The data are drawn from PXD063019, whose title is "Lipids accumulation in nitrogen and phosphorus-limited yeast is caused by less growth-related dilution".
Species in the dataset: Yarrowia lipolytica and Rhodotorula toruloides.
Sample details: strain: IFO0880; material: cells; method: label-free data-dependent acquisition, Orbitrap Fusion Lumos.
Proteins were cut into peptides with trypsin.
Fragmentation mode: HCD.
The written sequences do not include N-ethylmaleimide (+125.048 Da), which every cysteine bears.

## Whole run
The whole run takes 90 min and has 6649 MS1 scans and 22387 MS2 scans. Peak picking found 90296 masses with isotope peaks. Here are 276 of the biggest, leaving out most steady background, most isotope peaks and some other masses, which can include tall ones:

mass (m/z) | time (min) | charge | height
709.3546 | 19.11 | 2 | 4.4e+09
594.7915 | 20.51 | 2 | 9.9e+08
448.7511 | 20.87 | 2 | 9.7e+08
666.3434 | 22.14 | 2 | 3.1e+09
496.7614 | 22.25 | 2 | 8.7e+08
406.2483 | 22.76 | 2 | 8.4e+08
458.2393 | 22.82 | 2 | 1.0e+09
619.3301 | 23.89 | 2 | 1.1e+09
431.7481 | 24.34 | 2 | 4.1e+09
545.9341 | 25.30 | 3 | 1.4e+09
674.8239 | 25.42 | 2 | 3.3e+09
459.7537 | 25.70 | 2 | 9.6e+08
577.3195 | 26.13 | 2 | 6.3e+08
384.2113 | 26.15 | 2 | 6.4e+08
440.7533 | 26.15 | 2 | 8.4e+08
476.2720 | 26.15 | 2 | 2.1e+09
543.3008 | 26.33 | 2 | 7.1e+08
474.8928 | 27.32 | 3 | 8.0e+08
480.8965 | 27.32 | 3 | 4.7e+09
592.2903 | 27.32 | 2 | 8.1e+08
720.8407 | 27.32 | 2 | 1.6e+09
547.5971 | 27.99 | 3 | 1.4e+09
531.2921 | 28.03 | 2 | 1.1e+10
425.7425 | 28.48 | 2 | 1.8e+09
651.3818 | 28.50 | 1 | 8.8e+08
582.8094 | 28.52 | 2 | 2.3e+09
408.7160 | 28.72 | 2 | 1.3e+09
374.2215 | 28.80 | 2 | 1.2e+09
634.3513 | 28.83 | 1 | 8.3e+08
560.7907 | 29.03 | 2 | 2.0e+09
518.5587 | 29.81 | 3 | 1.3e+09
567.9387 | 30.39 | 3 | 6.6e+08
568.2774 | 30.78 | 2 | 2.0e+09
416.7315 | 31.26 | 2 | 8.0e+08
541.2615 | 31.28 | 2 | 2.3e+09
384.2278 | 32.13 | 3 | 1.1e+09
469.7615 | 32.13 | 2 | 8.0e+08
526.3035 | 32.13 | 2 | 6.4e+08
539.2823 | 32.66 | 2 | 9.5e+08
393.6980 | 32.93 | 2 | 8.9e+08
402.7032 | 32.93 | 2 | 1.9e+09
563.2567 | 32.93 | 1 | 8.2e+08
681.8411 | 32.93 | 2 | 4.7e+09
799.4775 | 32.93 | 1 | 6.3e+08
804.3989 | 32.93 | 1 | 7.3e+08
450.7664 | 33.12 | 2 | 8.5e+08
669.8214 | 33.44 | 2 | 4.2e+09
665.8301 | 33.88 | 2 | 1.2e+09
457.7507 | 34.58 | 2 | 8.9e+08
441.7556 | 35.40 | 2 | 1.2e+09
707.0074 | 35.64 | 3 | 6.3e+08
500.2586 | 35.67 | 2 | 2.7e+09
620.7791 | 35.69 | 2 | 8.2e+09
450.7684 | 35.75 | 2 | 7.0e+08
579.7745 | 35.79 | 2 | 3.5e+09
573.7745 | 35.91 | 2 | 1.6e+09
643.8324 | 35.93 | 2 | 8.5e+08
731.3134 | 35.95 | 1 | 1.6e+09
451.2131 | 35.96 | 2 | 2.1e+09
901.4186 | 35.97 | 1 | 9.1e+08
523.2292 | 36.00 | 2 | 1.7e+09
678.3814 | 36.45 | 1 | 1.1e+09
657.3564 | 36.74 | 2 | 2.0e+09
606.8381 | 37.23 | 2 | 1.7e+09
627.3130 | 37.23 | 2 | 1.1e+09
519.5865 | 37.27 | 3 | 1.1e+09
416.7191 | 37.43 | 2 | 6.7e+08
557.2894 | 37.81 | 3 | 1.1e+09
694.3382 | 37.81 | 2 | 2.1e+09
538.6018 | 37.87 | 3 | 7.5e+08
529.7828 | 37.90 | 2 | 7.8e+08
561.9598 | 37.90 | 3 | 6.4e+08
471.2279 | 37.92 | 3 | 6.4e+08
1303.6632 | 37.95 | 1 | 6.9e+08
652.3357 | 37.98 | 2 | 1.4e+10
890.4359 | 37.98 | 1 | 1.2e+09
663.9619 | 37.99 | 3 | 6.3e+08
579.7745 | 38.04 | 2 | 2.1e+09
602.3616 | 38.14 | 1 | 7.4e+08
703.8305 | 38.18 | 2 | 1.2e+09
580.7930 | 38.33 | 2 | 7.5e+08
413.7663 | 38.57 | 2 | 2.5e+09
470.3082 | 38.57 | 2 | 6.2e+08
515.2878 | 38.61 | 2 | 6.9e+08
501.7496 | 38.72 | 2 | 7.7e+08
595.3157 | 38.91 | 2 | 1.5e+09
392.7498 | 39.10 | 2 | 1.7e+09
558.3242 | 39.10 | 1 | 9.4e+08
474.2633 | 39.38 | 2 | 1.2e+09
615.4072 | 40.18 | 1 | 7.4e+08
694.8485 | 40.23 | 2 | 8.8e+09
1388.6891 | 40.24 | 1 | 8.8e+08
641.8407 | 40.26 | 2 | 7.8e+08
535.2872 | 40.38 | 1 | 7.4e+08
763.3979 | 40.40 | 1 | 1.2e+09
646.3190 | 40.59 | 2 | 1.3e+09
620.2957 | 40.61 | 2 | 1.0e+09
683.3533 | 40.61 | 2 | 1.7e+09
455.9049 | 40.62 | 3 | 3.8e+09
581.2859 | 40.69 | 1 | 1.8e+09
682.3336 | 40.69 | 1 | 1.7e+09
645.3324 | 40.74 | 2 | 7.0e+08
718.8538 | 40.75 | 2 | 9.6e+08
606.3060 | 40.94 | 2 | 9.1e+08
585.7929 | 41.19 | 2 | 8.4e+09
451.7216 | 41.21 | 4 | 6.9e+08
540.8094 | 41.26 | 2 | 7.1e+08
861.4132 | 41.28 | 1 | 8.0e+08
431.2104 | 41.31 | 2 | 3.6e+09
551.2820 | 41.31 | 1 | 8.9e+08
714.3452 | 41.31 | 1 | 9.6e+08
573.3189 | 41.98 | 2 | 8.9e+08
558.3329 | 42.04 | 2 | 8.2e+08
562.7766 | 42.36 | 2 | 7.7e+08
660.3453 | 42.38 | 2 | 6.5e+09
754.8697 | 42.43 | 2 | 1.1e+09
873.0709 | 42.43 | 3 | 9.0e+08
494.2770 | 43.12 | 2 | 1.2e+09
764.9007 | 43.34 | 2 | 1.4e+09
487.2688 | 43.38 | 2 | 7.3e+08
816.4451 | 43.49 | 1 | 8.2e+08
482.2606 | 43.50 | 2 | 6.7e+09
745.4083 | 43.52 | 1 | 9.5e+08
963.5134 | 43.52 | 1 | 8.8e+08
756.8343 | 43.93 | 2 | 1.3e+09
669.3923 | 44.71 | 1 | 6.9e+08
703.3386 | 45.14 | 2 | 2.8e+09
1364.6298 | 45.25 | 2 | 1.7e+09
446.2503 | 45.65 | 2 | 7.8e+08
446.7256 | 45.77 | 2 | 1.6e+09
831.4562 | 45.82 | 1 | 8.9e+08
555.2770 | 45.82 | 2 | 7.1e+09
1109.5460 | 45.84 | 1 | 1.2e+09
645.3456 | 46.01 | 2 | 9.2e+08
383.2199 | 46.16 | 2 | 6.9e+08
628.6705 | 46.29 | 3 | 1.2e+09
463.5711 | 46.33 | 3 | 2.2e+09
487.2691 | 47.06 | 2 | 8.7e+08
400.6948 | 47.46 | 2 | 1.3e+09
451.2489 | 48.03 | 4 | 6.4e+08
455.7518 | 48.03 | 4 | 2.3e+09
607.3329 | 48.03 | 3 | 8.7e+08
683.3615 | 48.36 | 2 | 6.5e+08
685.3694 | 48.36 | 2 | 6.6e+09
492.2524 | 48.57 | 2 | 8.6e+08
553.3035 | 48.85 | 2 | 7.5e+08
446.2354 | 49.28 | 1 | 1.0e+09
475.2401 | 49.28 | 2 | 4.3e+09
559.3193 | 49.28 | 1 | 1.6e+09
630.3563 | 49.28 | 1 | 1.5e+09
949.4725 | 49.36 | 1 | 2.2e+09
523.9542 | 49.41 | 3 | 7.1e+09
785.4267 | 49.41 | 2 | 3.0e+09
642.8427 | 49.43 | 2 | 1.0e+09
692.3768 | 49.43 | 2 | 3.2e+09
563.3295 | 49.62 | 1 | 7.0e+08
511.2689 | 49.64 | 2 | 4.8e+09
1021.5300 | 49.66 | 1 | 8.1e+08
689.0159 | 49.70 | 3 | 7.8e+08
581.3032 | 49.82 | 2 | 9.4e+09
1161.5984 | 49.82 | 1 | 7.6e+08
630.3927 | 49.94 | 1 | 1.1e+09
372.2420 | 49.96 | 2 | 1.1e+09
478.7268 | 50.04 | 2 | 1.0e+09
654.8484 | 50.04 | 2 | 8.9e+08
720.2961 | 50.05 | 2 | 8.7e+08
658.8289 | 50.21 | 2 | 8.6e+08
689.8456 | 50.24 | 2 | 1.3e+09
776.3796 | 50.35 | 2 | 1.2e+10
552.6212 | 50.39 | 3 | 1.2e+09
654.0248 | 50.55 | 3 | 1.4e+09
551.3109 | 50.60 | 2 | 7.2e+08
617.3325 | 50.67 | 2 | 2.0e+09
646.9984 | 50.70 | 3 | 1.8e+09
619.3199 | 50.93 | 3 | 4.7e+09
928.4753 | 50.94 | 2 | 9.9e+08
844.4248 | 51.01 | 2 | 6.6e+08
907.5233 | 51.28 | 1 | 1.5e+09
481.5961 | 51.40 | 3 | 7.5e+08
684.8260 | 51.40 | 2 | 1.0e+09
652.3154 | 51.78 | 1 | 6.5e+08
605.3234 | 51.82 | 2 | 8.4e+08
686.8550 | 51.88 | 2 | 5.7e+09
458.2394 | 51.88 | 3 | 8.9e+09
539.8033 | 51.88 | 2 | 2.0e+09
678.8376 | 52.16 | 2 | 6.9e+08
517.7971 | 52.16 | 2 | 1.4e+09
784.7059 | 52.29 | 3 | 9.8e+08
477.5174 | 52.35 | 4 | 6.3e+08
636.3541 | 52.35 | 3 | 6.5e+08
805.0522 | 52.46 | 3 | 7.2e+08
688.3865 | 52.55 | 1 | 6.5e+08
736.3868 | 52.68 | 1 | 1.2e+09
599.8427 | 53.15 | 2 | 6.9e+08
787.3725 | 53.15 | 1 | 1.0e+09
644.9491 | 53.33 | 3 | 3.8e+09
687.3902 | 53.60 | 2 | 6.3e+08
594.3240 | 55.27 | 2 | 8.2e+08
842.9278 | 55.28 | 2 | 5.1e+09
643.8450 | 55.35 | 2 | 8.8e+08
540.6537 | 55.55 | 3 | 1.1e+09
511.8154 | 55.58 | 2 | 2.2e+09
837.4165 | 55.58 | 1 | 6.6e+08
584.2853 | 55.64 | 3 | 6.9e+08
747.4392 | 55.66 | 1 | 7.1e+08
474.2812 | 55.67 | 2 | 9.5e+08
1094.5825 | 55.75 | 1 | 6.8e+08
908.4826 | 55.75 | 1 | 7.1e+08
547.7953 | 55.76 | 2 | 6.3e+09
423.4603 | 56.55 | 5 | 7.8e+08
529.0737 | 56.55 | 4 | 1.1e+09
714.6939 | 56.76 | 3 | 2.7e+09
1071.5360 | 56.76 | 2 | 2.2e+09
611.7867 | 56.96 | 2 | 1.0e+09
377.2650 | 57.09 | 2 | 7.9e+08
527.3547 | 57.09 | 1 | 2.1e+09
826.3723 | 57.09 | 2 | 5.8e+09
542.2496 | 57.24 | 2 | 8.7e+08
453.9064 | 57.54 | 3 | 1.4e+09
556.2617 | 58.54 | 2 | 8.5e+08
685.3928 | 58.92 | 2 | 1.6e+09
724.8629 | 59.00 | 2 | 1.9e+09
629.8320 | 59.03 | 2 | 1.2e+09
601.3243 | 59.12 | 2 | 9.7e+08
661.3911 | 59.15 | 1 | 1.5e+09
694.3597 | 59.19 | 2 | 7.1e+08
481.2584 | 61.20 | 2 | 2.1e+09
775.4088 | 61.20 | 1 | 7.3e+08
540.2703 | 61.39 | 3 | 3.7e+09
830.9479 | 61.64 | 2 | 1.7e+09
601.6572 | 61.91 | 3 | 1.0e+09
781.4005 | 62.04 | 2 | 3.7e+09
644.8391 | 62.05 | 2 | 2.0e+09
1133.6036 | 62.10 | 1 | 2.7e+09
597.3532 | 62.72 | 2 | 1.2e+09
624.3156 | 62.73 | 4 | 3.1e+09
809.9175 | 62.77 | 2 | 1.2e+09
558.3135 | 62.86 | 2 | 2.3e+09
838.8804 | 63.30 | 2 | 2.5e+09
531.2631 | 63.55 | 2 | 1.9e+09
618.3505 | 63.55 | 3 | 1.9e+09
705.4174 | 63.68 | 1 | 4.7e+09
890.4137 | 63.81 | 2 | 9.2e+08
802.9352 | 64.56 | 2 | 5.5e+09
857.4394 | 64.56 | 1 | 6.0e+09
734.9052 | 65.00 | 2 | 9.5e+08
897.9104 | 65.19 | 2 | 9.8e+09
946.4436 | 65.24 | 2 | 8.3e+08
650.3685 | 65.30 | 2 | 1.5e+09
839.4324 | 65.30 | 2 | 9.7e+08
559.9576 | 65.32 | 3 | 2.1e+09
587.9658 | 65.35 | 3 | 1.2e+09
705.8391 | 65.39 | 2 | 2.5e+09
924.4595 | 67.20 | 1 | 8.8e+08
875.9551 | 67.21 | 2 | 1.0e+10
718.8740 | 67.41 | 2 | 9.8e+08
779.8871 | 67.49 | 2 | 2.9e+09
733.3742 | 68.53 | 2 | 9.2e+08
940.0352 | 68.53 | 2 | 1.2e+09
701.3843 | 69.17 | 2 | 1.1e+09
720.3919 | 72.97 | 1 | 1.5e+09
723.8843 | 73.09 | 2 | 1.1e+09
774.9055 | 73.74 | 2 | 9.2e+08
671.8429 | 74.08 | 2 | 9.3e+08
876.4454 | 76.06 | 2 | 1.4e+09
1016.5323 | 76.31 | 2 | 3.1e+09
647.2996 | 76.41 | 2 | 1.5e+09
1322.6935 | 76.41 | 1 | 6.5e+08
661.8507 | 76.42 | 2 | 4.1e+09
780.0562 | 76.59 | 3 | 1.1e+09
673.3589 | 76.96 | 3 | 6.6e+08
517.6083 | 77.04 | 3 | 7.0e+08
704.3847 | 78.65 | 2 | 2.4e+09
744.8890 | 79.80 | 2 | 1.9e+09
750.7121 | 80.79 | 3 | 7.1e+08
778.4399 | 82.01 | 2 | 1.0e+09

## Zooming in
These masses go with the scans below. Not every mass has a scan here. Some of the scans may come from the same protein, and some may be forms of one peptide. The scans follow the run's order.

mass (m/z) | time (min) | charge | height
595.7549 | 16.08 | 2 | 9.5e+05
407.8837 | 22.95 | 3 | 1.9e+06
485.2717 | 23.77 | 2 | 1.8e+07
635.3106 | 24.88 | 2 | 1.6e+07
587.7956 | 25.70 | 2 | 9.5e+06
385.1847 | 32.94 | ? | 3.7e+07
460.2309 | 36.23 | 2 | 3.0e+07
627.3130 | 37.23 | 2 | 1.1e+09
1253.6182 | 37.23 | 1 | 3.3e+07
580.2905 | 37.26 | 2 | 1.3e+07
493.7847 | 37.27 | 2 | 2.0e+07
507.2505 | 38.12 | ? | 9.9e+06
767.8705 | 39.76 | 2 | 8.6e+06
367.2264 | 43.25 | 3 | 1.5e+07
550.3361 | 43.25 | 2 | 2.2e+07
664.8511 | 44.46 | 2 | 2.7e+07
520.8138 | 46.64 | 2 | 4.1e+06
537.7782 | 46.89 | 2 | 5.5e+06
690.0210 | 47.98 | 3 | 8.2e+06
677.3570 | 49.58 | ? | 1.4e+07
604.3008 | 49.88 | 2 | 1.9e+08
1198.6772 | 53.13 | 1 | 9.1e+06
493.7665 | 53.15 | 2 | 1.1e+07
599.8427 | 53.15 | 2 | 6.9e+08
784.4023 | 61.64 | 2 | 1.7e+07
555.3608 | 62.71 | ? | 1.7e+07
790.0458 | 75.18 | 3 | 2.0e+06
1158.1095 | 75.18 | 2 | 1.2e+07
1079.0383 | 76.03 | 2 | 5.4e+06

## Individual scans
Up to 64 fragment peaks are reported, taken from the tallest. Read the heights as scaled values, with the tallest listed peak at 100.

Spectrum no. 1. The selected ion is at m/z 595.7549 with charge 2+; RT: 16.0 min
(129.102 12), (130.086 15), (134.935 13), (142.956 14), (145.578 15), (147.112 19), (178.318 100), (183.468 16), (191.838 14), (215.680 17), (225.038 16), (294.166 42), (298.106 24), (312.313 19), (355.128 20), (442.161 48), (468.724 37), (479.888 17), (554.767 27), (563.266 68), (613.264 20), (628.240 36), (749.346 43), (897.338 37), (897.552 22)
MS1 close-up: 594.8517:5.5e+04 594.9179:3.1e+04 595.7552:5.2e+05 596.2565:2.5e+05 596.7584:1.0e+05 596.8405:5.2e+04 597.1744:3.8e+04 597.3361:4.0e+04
Candidates, best first: unidentified

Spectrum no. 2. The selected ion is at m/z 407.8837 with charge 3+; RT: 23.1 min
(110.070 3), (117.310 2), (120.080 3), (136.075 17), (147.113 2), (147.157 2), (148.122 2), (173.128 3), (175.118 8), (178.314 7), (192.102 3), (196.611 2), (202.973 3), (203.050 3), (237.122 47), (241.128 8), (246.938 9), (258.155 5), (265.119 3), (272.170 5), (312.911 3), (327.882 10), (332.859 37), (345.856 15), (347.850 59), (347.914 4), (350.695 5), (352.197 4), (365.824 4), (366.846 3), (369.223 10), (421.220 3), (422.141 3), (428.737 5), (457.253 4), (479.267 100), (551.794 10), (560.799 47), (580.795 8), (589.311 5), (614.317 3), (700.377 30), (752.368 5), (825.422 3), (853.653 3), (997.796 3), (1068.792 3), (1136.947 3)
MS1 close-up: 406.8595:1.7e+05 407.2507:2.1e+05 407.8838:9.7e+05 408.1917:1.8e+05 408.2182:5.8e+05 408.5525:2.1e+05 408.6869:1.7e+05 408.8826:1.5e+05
Candidates, best first:
1. TYTRPYAPPR | 99%
Fragment assignments:
175.118: y1
272.170: y2
369.223: y3
700.377: y6
350.695: y6^2
428.737: y7^2
479.267: y8^2
560.799: y9^2
265.119: b2
352.197: y3-17
551.794: y9-18^2
237.122: a2
258.155: TR internal
421.220: YTR internal
136.075: imm. Y

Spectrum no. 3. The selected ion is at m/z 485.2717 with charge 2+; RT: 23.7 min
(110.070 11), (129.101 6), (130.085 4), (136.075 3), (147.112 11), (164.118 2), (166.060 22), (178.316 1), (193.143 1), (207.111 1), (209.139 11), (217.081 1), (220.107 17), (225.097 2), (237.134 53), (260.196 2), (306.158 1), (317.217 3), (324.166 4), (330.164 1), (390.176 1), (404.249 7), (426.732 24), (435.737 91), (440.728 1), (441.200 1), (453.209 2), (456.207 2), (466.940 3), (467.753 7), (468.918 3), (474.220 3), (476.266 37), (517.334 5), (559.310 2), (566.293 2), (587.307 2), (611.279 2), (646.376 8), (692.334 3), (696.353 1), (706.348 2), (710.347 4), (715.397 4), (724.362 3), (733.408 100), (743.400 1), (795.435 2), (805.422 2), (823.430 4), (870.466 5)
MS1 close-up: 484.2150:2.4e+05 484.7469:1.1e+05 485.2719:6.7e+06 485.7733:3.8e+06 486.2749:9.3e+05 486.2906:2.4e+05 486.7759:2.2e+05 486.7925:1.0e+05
Candidates, best first:
1. VHSEISGLK | 99%
Fragment assignments:
147.112: y1
260.196: y2
317.217: y3
404.249: y4
517.334: y5
646.376: y6
733.408: y7
870.466: y8
435.737: y8^2
237.134: b2
324.166: b3
453.209: b4
566.293: b5
710.347: b7
823.430: b8
129.101: y1-18
130.085: y1-17
715.397: y7-18
426.732: y8-18^2
306.158: b3-18
692.334: b7-18
805.422: b8-18
209.139: a2
795.435: a8
476.266: p-18^2
217.081: SE internal
225.097: HS internal
330.164: SEI internal
110.070: imm. H

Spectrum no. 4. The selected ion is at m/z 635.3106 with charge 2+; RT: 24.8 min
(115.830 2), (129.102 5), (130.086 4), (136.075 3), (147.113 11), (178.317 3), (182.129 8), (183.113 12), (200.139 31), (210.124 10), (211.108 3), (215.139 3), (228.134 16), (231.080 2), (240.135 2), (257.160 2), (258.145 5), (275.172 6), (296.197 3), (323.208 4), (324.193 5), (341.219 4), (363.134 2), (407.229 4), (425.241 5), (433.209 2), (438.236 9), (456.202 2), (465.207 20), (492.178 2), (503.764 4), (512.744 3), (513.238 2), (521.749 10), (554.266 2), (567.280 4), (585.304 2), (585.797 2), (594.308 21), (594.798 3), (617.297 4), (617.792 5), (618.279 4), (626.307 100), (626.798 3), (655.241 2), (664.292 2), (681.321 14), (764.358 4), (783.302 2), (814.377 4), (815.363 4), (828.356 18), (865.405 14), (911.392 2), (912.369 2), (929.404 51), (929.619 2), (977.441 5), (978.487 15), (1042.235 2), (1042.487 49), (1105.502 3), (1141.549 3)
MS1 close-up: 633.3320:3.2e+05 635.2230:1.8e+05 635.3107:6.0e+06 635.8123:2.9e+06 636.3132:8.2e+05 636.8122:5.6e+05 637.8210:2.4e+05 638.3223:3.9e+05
Candidates, best first:
1. QVITM(+15.99)NEYQK | 99%
Fragment assignments:
147.113: y1
275.172: y2
438.236: y3
567.280: y4
681.321: y5
828.356: y6
929.404: y7
465.207: y7^2
1042.487: y8
521.749: y8^2
1141.549: y9
228.134: b2
341.219: b3
129.102: y1-18
130.086: y1-17
257.160: y2-18
258.145: y2-17
664.292: y5-17
764.358: y6-64
865.405: y7-64
911.392: y7-18
912.369: y7-17
433.209: y7-64^2
456.202: y7-18^2
978.487: y8-64
512.744: y8-18^2
513.238: y8-17^2
210.124: b2-18
211.108: b2-17
323.208: b3-18
324.193: b3-17
425.241: b4-17
814.377: b7-18
815.363: b7-17
977.441: b8-18
1105.502: b9-18
200.139: a2
626.307: p-18^2
626.798: p-17^2
215.139: IT internal
363.134: TM(+15.99)N internal
492.178: TM(+15.99)NE internal
136.075: imm. Y

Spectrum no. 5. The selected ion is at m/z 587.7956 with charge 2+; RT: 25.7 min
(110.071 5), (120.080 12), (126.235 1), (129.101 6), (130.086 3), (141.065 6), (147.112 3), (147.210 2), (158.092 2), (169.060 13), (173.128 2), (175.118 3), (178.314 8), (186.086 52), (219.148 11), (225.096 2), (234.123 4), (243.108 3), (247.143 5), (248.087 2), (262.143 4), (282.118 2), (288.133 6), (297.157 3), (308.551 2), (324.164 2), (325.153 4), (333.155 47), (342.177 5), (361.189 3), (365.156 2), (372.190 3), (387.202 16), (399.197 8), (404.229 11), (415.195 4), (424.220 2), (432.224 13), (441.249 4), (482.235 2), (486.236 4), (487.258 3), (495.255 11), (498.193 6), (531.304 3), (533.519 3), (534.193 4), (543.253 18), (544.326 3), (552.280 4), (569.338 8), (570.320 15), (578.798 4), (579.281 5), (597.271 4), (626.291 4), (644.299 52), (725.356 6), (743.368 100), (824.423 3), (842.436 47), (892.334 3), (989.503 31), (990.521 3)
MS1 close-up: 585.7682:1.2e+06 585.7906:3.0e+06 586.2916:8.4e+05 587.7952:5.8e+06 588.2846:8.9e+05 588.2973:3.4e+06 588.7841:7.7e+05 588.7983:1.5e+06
Candidates, best first:
1. ANFVVTGSHDK | 99%
Fragment assignments:
147.112: y1
262.143: y2
399.197: y3
486.236: y4
543.253: y5
644.299: y6
743.368: y7
372.190: y7^2
842.436: y8
989.503: y9
495.255: y9^2
552.280: y10^2
186.086: b2
333.155: b3
432.224: b4
129.101: y1-18
130.086: y1-17
626.291: y6-18
725.356: y7-18
824.423: y8-18
169.060: b2-17
415.195: b4-17
158.092: a2
404.229: a4
578.798: p-18^2
579.281: p-17^2
219.148: FV-28 internal
225.096: SH internal
247.143: FV internal
282.118: GSH internal
361.189: NFV internal
110.071: imm. H
120.080: imm. F

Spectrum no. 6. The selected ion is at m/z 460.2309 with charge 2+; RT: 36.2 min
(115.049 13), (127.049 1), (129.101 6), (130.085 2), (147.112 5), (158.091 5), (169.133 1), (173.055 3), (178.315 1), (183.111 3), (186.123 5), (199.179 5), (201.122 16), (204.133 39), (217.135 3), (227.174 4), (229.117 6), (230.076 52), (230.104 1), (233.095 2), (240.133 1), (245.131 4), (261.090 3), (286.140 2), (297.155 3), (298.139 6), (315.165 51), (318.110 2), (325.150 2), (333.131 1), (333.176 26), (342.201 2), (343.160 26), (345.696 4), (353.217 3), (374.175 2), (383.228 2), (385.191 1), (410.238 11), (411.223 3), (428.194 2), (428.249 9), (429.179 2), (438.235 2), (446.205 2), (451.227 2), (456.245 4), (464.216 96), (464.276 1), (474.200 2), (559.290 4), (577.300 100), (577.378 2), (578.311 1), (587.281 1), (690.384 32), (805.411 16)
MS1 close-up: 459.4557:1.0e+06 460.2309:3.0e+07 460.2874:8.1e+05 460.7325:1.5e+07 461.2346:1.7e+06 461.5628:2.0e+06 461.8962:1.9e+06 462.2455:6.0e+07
Candidates, best first:
1. GGDLIMEGK | 99%
Fragment assignments:
147.112: y1
204.133: y2
333.176: y3
464.216: y4
577.300: y5
690.384: y6
345.696: y6^2
805.411: y7
115.049: b2
230.076: b3
343.160: b4
456.245: b5
587.281: b6
129.101: y1-18
130.085: y1-17
186.123: y2-18
315.165: y3-18
446.205: y4-18
559.290: y5-18
325.150: b4-18
438.235: b5-18
428.249: a5
451.227: p-18^2
173.055: GD internal
199.179: LI-28 internal
201.122: DL-28 internal
217.135: IM-28 internal
227.174: LI internal
229.117: DL internal
233.095: ME-28 internal
245.131: IM internal
261.090: ME internal
286.140: GDL internal
318.110: MEG internal
342.201: DLI internal
374.175: IME internal

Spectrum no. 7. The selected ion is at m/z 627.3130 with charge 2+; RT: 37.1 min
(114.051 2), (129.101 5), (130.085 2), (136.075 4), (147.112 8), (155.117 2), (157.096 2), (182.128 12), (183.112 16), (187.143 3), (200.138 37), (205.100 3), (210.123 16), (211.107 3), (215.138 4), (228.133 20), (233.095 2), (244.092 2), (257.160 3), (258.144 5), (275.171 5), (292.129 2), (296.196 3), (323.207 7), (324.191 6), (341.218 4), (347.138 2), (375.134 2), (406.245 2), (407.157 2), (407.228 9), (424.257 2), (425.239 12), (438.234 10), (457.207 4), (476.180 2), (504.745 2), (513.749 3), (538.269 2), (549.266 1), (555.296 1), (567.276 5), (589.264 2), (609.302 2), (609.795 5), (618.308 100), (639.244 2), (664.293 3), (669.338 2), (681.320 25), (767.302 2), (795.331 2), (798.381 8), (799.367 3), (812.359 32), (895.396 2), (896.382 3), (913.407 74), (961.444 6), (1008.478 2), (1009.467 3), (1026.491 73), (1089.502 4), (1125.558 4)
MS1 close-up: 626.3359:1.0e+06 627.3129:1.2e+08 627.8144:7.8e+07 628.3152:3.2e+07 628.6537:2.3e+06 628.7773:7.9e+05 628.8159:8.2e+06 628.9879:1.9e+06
Relative to scan 4, the neutral mass is about 16.00 Da lighter. Shared peaks include that scan's b2, b3, y1, y2, y3, y4 and y5. Moved by the same mass, divided by the ion's charge: scan 4's y6 to 812.359, y7 to 913.407, y7^2 to 457.207, y8 to 1026.491, y8^2 to 513.749.
Candidates, best first:
1. QVITMNEYQK | 99%
Fragment assignments:
147.112: y1
275.171: y2
438.234: y3
567.276: y4
681.320: y5
812.359: y6
913.407: y7
457.207: y7^2
1026.491: y8
513.749: y8^2
1125.558: y9
228.133: b2
341.218: b3
129.101: y1-18
130.085: y1-17
257.160: y2-18
258.144: y2-17
549.266: y4-18
664.293: y5-17
795.331: y6-17
895.396: y7-18
896.382: y7-17
1008.478: y8-18
1009.467: y8-17
504.745: y8-18^2
210.123: b2-18
211.107: b2-17
323.207: b3-18
324.191: b3-17
424.257: b4-18
425.239: b4-17
555.296: b5-18
669.338: b6-18
798.381: b7-18
799.367: b7-17
961.444: b8-18
1089.502: b9-18
200.138: a2
618.308: p-18^2
187.143: IT-28 internal
205.100: TM-28 internal
215.138: IT internal
233.095: TM internal
244.092: NE internal
292.129: YQ internal
347.138: TMN internal
375.134: MNE internal
407.157: NEY internal
476.180: TMNE internal
136.075: imm. Y

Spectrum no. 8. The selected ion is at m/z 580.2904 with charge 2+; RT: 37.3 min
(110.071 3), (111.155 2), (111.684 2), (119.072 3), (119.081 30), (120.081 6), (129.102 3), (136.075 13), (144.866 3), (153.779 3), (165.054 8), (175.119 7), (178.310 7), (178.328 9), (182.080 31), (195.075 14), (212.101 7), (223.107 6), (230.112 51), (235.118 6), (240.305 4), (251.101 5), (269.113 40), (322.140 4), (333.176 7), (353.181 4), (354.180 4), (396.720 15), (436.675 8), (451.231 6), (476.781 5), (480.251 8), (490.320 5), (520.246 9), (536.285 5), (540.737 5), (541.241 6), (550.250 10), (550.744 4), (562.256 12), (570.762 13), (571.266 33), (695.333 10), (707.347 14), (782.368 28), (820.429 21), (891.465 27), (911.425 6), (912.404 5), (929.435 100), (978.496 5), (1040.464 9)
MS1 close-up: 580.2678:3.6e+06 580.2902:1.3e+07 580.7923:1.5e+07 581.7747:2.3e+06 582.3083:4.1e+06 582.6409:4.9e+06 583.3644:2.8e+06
Candidates, best first:
1. AELHQQLASY | 99%
Fragment assignments:
182.080: y1
269.113: y2
480.251: y8^2
451.231: b4
707.347: b6
354.180: b6^2
820.429: b7
891.465: b8
978.496: b9
251.101: y2-18
322.140: y3-18
562.256: b5-17
110.071: imm. H
136.075: imm. Y

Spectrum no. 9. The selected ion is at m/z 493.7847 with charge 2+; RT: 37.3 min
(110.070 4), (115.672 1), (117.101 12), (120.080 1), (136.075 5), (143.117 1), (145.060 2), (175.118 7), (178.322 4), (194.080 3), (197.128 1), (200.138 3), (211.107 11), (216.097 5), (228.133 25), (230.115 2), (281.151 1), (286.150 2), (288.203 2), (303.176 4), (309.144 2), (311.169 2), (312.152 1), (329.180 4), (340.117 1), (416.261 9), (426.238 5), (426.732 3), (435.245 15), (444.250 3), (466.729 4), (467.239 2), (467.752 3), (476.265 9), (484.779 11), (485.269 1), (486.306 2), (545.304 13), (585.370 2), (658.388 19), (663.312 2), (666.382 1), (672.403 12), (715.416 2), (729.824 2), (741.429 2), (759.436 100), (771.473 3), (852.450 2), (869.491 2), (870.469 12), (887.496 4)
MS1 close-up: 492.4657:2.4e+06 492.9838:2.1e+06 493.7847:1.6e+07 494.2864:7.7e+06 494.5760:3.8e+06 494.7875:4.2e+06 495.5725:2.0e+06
Candidates, best first:
1. VQTLELQR | 99%
Fragment assignments:
175.118: y1
303.176: y2
416.261: y3
545.304: y4
658.388: y5
759.436: y6
887.496: y7
444.250: y7^2
228.133: b2
329.180: b3
286.150: y2-17
741.429: y6-18
869.491: y7-18
870.469: y7-17
435.245: y7-18^2
211.107: b2-17
311.169: b3-18
312.152: b3-17
666.382: b6-18
200.138: a2
484.779: p-18^2
485.269: p-17^2
230.115: QT internal

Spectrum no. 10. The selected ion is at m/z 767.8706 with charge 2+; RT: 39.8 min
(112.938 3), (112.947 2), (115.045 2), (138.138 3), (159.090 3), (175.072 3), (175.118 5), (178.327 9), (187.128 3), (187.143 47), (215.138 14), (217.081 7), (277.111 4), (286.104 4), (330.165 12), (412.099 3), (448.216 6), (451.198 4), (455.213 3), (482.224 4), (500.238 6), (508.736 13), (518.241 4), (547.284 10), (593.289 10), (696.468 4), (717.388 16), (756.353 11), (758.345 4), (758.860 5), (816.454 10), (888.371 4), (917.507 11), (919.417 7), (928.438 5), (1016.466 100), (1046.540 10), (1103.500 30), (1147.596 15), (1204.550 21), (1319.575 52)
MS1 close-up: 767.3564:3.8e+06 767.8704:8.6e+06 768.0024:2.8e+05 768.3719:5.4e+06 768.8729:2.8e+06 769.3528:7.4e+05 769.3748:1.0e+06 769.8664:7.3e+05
Candidates, best first:
1. SDGQTETVGIVSADR | 99%
Fragment assignments:
175.118: y1
448.216: y4
547.284: y5
717.388: y7
816.454: y8
917.507: y9
1046.540: y10
1147.596: y11
175.072: a2
758.860: p-18^2
Probably co-isolated: TLDTSPYYTTSER (2+, m/z 767.36): b2 215.138, b3 330.165, y5 593.289, y6 756.353, y7 919.417, y8 1016.466, y9 1103.500, y10 1204.550, y11 1319.575

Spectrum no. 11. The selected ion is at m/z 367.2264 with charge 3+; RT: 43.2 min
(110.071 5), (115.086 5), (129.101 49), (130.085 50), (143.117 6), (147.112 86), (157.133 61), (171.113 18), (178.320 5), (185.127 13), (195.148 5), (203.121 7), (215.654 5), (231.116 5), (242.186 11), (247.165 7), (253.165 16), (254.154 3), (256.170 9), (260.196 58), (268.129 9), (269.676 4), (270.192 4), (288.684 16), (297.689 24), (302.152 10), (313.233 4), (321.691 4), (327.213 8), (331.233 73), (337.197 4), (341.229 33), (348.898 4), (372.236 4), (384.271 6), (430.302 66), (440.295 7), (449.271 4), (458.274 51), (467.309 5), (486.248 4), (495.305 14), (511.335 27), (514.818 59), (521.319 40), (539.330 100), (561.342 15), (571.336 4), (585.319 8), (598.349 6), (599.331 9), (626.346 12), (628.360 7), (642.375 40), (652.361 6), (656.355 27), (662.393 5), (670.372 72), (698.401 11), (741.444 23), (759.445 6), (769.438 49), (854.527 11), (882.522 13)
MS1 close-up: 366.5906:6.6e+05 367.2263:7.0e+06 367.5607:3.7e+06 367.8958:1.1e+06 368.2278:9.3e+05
Candidates, best first:
1. ALRPTMVALK | 99%
Fragment assignments:
147.112: y1
260.196: y2
331.233: y3
430.302: y4
215.654: y4^2
561.342: y5
662.393: y6
759.445: y7
458.274: y8^2
514.818: y9^2
185.127: b2
341.229: b3
539.330: b5
670.372: b6
769.438: b7
129.101: y1-18
130.085: y1-17
242.186: y2-18
449.271: y8-18^2
521.319: b5-18
652.361: b6-18
157.133: a2
313.233: a3
511.335: a5
642.375: a6
741.444: a7
143.117: VA-28 internal
171.113: VA internal
203.121: MV-28 internal
231.116: MV internal
270.192: LR internal
302.152: MVA internal
486.248: RPTM internal

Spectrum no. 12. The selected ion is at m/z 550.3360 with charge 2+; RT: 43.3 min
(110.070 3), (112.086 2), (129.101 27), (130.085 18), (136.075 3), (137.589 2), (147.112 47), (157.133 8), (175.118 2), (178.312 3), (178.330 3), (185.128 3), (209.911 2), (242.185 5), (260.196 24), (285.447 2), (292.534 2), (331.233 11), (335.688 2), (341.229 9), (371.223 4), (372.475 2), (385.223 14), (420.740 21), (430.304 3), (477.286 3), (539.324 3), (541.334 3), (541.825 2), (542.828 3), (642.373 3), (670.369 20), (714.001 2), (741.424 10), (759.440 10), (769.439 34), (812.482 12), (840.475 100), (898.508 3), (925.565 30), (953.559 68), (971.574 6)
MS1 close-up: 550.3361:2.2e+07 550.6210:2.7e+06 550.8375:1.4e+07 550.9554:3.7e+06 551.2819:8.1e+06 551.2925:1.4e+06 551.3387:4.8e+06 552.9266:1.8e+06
Same neutral mass as scan 11, at another charge and at about the same time. Shared peaks include that scan's b5, b6, b7, y1, y2, y3, y4 and y7.
Candidates, best first:
1. ALRPTMVALK | 99%
Fragment assignments:
147.112: y1
260.196: y2
331.233: y3
430.304: y4
759.440: y7
185.128: b2
341.229: b3
539.324: b5
670.369: b6
335.688: b6^2
769.439: b7
385.223: b7^2
840.475: b8
420.740: b8^2
953.559: b9
477.286: b9^2
129.101: y1-18
130.085: y1-17
242.185: y2-18
741.424: y7-18
371.223: y7-18^2
898.508: y8-17
157.133: a2
642.373: a6
812.482: a8
925.565: a9
541.334: p-18^2
541.825: p-17^2
112.086: imm. R-17

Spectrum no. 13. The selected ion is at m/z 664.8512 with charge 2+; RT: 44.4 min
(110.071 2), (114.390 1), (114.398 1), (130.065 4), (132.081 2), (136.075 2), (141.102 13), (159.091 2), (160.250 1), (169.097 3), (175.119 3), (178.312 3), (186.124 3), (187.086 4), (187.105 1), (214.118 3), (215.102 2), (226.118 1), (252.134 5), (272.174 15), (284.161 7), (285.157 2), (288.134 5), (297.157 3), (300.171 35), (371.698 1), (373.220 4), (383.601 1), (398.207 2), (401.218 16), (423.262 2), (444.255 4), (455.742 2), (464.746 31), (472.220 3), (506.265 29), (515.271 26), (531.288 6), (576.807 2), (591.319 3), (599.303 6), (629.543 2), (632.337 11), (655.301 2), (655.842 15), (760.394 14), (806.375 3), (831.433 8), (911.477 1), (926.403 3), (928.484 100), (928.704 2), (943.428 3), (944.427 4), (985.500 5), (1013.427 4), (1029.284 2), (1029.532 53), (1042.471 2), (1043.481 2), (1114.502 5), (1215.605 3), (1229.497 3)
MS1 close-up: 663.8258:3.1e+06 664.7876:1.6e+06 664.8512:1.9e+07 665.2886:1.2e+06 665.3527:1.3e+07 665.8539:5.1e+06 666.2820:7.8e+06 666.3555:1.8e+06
Candidates, best first:
1. IWTPAQTSAPTR | 99%
Fragment assignments:
175.119: y1
373.220: y3
444.255: y4
531.288: y5
632.337: y6
760.394: y7
831.433: y8
928.484: y9
464.746: y9^2
1029.532: y10
515.271: y10^2
1215.605: y11
300.171: b2
401.218: b3
371.698: y7-18^2
455.742: y9-18^2
506.265: y10-18^2
599.303: y11-18^2
272.174: a2
655.842: p-18^2
141.102: PA-28 internal
169.097: PA internal
288.134: WT internal
297.157: PAQ internal
159.091: imm. W

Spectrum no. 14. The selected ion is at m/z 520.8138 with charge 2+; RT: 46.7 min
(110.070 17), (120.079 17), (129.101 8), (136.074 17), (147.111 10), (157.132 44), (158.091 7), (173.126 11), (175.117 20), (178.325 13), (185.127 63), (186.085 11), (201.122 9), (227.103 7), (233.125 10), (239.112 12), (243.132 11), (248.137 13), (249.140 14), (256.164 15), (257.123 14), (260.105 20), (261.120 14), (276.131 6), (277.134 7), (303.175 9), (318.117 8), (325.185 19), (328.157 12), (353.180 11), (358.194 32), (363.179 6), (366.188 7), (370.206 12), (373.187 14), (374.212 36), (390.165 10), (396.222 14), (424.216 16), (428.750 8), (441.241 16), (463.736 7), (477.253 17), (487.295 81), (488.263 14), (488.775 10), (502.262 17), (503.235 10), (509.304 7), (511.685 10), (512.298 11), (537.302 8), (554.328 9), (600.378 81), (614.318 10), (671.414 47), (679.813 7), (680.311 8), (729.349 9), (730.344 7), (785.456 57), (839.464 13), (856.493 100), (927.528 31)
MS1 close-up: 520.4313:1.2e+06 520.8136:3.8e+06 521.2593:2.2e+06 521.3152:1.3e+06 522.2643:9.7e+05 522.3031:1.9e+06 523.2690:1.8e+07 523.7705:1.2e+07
Candidates, best first:
1. LAANAILAQR | 99%
Fragment assignments:
175.117: y1
303.175: y2
374.212: y3
487.295: y4
600.378: y5
671.414: y6
785.456: y7
856.493: y8
428.750: y8^2
927.528: y9
185.127: b2
256.164: b3
370.206: b4
441.241: b5
554.328: b6
158.091: y1-17
839.464: y8-17
353.180: b4-17
424.216: b5-17
537.302: b6-17
157.132: a2
512.298: p-17^2
186.085: AN internal
257.123: AAN internal
328.157: AANA internal

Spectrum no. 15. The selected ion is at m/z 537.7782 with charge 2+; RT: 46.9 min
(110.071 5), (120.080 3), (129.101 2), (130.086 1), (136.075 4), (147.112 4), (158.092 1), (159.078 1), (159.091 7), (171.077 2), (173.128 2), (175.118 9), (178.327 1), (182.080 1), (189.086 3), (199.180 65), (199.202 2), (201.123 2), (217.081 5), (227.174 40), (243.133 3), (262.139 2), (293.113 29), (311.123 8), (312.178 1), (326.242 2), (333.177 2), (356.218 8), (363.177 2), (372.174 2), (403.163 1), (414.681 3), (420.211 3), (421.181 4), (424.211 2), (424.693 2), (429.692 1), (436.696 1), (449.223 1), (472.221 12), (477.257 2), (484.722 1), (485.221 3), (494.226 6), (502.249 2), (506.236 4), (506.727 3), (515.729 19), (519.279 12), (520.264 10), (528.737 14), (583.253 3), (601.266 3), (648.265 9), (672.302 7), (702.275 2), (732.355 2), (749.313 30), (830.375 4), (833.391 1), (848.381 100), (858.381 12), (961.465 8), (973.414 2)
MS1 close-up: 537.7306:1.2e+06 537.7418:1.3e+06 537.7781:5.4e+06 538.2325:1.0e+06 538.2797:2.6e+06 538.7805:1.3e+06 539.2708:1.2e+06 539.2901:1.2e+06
Candidates, best first:
1. LIVTCSADK | 98%
Fragment assignments:
147.112: y1
262.139: y2
333.177: y3
420.211: y4
648.265: y5
749.313: y6
848.381: y7
424.693: y7^2
961.465: y8
227.174: b2
326.242: b3
129.101: y1-18
130.086: y1-17
830.375: y7-18
199.180: a2
159.078: SA internal
173.128: VT-28 internal
201.123: VT internal

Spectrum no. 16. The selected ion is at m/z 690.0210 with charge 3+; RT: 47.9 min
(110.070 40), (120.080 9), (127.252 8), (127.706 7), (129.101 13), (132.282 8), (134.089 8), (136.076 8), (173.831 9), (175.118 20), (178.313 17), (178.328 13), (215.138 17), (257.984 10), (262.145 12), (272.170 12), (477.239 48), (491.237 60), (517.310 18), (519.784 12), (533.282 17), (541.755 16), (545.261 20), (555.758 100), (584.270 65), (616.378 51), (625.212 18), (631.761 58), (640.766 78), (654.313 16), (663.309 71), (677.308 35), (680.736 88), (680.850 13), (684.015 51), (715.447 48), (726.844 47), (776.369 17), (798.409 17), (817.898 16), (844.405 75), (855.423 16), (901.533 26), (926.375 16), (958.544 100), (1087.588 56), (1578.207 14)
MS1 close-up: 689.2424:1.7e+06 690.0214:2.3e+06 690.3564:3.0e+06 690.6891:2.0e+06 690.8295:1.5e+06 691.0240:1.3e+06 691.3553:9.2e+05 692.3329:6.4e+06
Candidates, best first:
1. RGQVASMGGHEGWVVTVAAR | 90%
Fragment assignments:
175.118: y1
517.310: y5
616.378: y6
715.447: y7
901.533: y8
958.544: y9
1087.588: y10
844.405: b9
491.237: b10^2
555.758: b11^2
584.270: b12^2
677.308: b13^2
726.844: b14^2
776.369: b15^2
855.423: y17-17^2
817.898: b16-18^2
684.015: p-18^3
110.070: imm. H

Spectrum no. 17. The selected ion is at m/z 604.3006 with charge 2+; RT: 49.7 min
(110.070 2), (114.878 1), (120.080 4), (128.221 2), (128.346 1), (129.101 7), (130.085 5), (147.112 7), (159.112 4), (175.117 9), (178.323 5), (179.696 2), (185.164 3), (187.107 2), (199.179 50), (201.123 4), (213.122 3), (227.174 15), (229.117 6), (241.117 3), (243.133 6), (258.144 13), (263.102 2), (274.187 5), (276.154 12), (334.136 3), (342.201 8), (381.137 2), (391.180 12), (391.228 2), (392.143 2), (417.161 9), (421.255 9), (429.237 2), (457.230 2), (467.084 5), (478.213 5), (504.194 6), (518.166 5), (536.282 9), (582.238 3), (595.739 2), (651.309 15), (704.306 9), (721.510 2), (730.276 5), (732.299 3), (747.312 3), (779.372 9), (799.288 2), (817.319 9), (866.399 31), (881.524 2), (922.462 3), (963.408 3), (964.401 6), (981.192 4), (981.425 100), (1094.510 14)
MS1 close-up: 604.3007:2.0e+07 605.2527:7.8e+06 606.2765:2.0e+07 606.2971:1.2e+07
Candidates, best first:
1. LLDSQDDFVR | 99%
Fragment assignments:
175.117: y1
274.187: y2
421.255: y3
536.282: y4
651.309: y5
779.372: y6
866.399: y7
981.425: y8
1094.510: y9
227.174: b2
342.201: b3
429.237: b4
963.408: y8-18
964.401: y8-17
199.179: a2
201.123: LD-28 internal
229.117: LD internal
263.102: DF internal
120.080: imm. F

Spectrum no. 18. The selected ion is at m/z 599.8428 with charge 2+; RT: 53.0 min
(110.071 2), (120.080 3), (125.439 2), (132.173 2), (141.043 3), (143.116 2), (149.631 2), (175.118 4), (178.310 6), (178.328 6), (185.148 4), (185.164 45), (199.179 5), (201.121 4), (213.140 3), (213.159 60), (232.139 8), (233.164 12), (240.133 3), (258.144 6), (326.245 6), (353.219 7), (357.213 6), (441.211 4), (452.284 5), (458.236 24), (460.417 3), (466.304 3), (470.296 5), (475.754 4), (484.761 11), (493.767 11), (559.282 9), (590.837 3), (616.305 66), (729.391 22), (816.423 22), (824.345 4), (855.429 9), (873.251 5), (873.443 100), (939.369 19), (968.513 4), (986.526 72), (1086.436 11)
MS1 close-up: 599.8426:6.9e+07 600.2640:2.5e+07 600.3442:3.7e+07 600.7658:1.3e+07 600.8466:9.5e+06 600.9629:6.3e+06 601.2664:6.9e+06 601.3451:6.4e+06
Candidates, best first:
1. VLIGSLGTPEGR | 99%
Fragment assignments:
175.118: y1
232.139: y2
458.236: y4
559.282: y5
616.305: y6
729.391: y7
816.423: y8
873.443: y9
986.526: y10
493.767: y10^2
213.159: b2
326.245: b3
470.296: b5
441.211: y4-17
855.429: y9-18
968.513: y10-18
484.761: y10-18^2
452.284: b5-18
185.164: a2
590.837: p-18^2
201.121: SL internal
240.133: IGS-18 internal
258.144: IGS internal

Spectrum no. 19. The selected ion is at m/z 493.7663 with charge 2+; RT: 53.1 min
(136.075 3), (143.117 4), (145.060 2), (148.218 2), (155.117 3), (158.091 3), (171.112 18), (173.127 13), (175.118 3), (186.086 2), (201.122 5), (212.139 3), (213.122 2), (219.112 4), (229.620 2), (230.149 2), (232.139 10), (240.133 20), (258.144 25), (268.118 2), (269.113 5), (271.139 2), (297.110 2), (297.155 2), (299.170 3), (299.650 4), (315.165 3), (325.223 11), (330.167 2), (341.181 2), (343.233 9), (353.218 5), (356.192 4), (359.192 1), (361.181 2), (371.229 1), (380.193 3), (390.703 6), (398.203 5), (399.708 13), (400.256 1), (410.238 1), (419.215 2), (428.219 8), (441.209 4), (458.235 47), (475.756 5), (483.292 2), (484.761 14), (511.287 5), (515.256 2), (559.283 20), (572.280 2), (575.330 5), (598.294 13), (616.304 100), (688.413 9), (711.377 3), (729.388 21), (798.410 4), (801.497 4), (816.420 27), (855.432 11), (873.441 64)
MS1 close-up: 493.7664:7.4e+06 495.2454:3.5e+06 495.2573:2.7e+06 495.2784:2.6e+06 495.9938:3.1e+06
Against scan 18, the neutral mass is about 212.15 Da lighter. The two peak together, so the shorter may have broken off the longer in the ion source. Shared peaks include scan 18's y1, y2, y4, y5, y6, y7, y8 and y9. Shifted by that mass: that scan's b5 to 258.144 (b3 here).
Candidates, best first:
1. IGSLGTPEGR | 99%
Fragment assignments:
175.118: y1
232.139: y2
361.181: y3
458.235: y4
559.283: y5
616.304: y6
729.388: y7
816.420: y8
873.441: y9
171.112: b2
258.144: b3
371.229: b4
158.091: y1-17
441.209: y4-17
271.139: y5-18^2
598.294: y6-18
299.650: y6-18^2
711.377: y7-18
356.192: y7-18^2
798.410: y8-18
399.708: y8-18^2
855.432: y9-18
428.219: y9-18^2
240.133: b3-18
353.218: b4-18
410.238: b5-18
511.287: b6-18
143.117: a2
230.149: a3
343.233: a4
484.761: p-18^2
145.060: GS internal
173.127: SL-28 internal
201.122: SL internal
315.165: GSLG internal
359.192: SLGT internal

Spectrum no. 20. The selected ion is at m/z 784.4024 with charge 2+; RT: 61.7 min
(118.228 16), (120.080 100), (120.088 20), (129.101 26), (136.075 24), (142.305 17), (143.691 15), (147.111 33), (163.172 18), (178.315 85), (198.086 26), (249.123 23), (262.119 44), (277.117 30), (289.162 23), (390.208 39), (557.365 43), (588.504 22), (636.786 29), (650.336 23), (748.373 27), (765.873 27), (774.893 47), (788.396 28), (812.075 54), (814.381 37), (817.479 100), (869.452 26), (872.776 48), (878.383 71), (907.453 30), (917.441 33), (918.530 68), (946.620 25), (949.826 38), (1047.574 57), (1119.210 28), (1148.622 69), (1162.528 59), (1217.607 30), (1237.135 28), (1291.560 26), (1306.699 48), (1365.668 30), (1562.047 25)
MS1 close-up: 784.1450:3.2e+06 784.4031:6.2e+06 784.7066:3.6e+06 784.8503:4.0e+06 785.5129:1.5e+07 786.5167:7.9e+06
Candidates, best first:
1. FNGTTETPYPSLLK | 99%
Fragment assignments:
147.111: y1
557.365: y5
817.479: y7
918.530: y8
1047.574: y9
1148.622: y10
1306.699: y12
262.119: b2
129.101: y1-18
120.080: imm. F
136.075: imm. Y

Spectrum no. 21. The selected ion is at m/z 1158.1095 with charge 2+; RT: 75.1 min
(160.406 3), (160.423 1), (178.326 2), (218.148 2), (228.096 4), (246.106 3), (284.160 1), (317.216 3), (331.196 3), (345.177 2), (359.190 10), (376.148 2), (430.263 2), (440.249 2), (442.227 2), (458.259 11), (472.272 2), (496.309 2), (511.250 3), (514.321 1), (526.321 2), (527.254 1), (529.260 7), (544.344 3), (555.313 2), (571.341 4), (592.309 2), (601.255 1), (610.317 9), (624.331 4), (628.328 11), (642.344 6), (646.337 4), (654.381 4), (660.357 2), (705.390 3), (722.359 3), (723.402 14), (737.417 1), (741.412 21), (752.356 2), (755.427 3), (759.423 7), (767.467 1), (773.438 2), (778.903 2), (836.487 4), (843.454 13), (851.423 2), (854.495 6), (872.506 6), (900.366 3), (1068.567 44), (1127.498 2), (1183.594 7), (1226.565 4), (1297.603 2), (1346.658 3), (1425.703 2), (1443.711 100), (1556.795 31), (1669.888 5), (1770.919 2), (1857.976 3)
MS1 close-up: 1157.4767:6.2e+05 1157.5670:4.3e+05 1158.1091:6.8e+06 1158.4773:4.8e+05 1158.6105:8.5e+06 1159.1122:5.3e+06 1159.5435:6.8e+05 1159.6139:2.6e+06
Candidates, best first:
1. SSAIVSTILPYDPQPSDQVVAK | 99%
Fragment assignments:
218.148: y2
317.216: y3
544.344: y5
843.454: y8
1068.567: y10
1183.594: y11
592.309: y11^2
1346.658: y12
1443.711: y13
722.359: y13^2
1556.795: y14
778.903: y14^2
1669.888: y15
1770.919: y16
1857.976: y17
246.106: b3
359.190: b4
458.259: b5
646.337: b7
759.423: b8
872.506: b9
642.344: y6-17
1425.703: y13-18
228.096: b3-18
440.249: b5-18
628.328: b7-18
741.412: b8-18
854.495: b9-18
331.196: a4
430.263: a5
376.148: PYD internal
442.227: DQVV internal

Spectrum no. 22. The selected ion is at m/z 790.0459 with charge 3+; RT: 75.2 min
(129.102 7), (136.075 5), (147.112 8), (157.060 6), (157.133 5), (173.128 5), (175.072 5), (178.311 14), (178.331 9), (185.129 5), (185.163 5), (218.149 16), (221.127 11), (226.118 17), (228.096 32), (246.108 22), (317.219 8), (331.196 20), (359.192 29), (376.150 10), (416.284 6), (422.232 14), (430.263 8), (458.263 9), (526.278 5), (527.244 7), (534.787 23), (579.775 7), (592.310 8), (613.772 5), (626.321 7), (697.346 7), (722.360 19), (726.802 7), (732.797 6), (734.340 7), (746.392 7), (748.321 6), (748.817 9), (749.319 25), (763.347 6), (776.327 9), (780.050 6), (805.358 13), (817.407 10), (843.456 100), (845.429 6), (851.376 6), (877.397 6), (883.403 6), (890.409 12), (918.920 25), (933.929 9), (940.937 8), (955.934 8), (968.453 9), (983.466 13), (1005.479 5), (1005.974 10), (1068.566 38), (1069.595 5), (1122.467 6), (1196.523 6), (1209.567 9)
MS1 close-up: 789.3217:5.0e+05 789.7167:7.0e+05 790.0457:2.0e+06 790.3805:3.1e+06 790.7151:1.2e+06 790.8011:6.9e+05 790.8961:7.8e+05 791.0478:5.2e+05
Relative to scan 21, the neutral mass is about 52.91 Da heavier. Shared peaks include scan 21's b3, b4, b5, y2, y3, y8 and y10. Shifted by that mass, divided by the ion's charge: that scan's y13^2 to 748.817, y14^2 to 805.358.
Candidates, best first:
1. SSAIVSTILPYDPQPSDQVVAK with an iron(III) ion in place of three protons (+52.911 Da); the site is not settled | 90%
Fragment assignments:
147.112: y1
218.149: y2
317.219: y3
416.284: y4
746.392: y7
843.456: y8
422.232: y8^2
1068.566: y10
534.787: y10^2
748.817: y13^2
805.358: y14^2
955.934: y17^2
1005.479: y18^2
175.072: b2
246.108: b3
359.192: b4
458.263: b5
129.102: y1-18
526.278: y10-17^2
157.060: b2-18
228.096: b3-18
331.196: a4
430.263: a5
157.133: AI-28 internal
185.129: AI internal
226.118: PQ internal
527.244: PSDQV internal
136.075: imm. Y
1005.974: y18^2+i

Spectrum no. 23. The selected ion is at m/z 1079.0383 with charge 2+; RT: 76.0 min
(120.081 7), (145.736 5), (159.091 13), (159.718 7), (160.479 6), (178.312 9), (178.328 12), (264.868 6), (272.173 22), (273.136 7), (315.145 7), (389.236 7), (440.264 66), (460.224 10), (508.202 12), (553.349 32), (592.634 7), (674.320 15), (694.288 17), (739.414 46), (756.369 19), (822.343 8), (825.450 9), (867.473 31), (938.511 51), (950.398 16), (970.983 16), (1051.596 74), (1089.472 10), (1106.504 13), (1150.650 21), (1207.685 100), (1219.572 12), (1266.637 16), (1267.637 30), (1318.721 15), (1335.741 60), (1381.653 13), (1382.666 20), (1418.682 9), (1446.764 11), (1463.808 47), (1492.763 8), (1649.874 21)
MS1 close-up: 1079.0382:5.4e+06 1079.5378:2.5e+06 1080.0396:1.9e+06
Candidates, best first:
1. TDSGFWQQGVLAQGELPAPR | 99%
Fragment assignments:
272.173: y2
440.264: y4
553.349: y5
739.414: y7
867.473: y8
938.511: y9
1051.596: y10
1150.650: y11
1207.685: y12
1335.741: y13
1463.808: y14
1649.874: y15
825.450: y15^2
508.202: b5
694.288: b6
822.343: b7
950.398: b8
1106.504: b10
1219.572: b11
1418.682: b13
1318.721: y13-17
1446.764: y14-17
1089.472: b10-17
315.145: WQ internal
120.081: imm. F
159.091: imm. W

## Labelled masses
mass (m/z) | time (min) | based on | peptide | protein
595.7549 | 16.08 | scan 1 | unlabelled | -
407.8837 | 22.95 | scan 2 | TYTRPYAPPR | Calcineurin-like phosphoesterase domain-containing protein (A0A0K3CHB6)
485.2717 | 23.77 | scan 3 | VHSEISGLK | P-loop containing nucleoside triphosphate hydrolase protein (A0A2T0AAQ8)
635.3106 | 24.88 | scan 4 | QVITM(+15.99)NEYQK | UDP-glucose 6-dehydrogenase (A0A061BIQ6)
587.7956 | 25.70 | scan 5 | ANFVVTGSHDK | BY PROTMAP: gi|342319659|gb|EGU11606.1| WD-repeat-containing protein [Rhodotorula glutinis ATCC 204091] (A0A0K3CJV1)
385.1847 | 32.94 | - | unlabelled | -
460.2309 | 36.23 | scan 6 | GGDLIMEGK | P-loop containing nucleoside triphosphate hydrolase protein (A0A2T0AAQ8)
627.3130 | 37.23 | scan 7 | QVITMNEYQK | UDP-glucose 6-dehydrogenase (A0A061BIQ6)
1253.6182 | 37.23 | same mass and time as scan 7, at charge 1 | QVITMNEYQK | UDP-glucose 6-dehydrogenase (A0A061BIQ6)
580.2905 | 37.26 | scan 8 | AELHQQLASY | P-loop containing nucleoside triphosphate hydrolase protein (A0A2T0AAQ8)
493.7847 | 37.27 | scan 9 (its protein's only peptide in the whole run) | VQTLELQR | DNA topoisomerase (A0A511KI03) (rests on one peptide)
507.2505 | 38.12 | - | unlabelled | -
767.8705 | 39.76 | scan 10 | SDGQTETVGIVSADR | Calcineurin-like phosphoesterase domain-containing protein (A0A0K3CHB6)
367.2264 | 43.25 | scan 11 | ALRPTMVALK | BY PROTMAP: gi|342319659|gb|EGU11606.1| WD-repeat-containing protein [Rhodotorula glutinis ATCC 204091] (A0A0K3CJV1)
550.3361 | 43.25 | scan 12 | ALRPTMVALK | BY PROTMAP: gi|342319659|gb|EGU11606.1| WD-repeat-containing protein [Rhodotorula glutinis ATCC 204091] (A0A0K3CJV1)
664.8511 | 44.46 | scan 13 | IWTPAQTSAPTR | WD40-repeat-containing domain protein (A0A2T0AHJ8)
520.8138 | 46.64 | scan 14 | LAANAILAQR | UDP-glucose 6-dehydrogenase (A0A061BIQ6)
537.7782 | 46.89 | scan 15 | LIVTCSADK | BY PROTMAP: gi|342319659|gb|EGU11606.1| WD-repeat-containing protein [Rhodotorula glutinis ATCC 204091] (A0A0K3CJV1)
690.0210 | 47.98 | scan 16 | RGQVASMGGHEGWVVTVAAR | WD40-repeat-containing domain protein (A0A2T0AHJ8)
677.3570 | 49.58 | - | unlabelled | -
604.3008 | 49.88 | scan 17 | LLDSQDDFVR | Uncharacterized protein (A0A0K3CQ95)
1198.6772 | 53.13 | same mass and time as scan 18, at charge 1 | VLIGSLGTPEGR | UDP-glucose 6-dehydrogenase (A0A061BIQ6)
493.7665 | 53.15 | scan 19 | IGSLGTPEGR | UDP-glucose 6-dehydrogenase (A0A061BIQ6)
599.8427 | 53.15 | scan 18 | VLIGSLGTPEGR | UDP-glucose 6-dehydrogenase (A0A061BIQ6)
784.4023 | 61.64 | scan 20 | FNGTTETPYPSLLK | Uncharacterized protein (A0A0K3CQ95)
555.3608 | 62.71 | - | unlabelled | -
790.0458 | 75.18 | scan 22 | SSAIVSTILPYDPQPSDQVVAK with an iron(III) ion in place of three protons (+52.911 Da) (unlocalised) | Uncharacterized protein (A0A0K3CQ95)
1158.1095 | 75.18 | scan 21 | SSAIVSTILPYDPQPSDQVVAK | Uncharacterized protein (A0A0K3CQ95)
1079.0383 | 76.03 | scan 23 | TDSGFWQQGVLAQGELPAPR | Calcineurin-like phosphoesterase domain-containing protein (A0A0K3CHB6)

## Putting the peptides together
- Scans 2, 10 and 23: 3 peptides of Calcineurin-like phosphoesterase domain-containing protein (FGENESH: predicted gene_9.321, A0A0K3CHB6). These scans cover residues 505-514, 628-642 and 717-736 of its 841 residues.
- Scans 3, 6 and 8: 3 peptides of P-loop containing nucleoside triphosphate hydrolase protein (AAT19DRAFT_14112, A0A2T0AAQ8). These scans cover residues 157-165, 737-746 and 852-860 of its 1135 residues.
- Scans 4, 7, 14, 18 and 19: 4 peptides of UDP-glucose 6-dehydrogenase (FGENESH: predicted gene_18.7, A0A061BIQ6). These scans cover residues 184-195, 227-236 and 308-317 of its 473 residues.
- Scans 5, 11, 12 and 15: 3 peptides of BY PROTMAP: gi|342319659|gb|EGU11606.1| WD-repeat-containing protein [Rhodotorula glutinis ATCC 204091] (FGENESH: predicted gene_6.259, A0A0K3CJV1). These scans cover residues 652-660, 734-744 and 932-941 of its 2125 residues.
- Scans 13 and 16: 2 peptides of WD40-repeat-containing domain protein (AAT19DRAFT_8533, A0A2T0AHJ8). These scans cover residues 67-78 and 277-296 of its 379 residues.
- Scans 17, 20, 21 and 22: 3 peptides of Uncharacterized protein (FGENESH: predicted gene_14.268, A0A0K3CQ95). These scans cover residues 100-123 and 126-147 of its 2058 residues.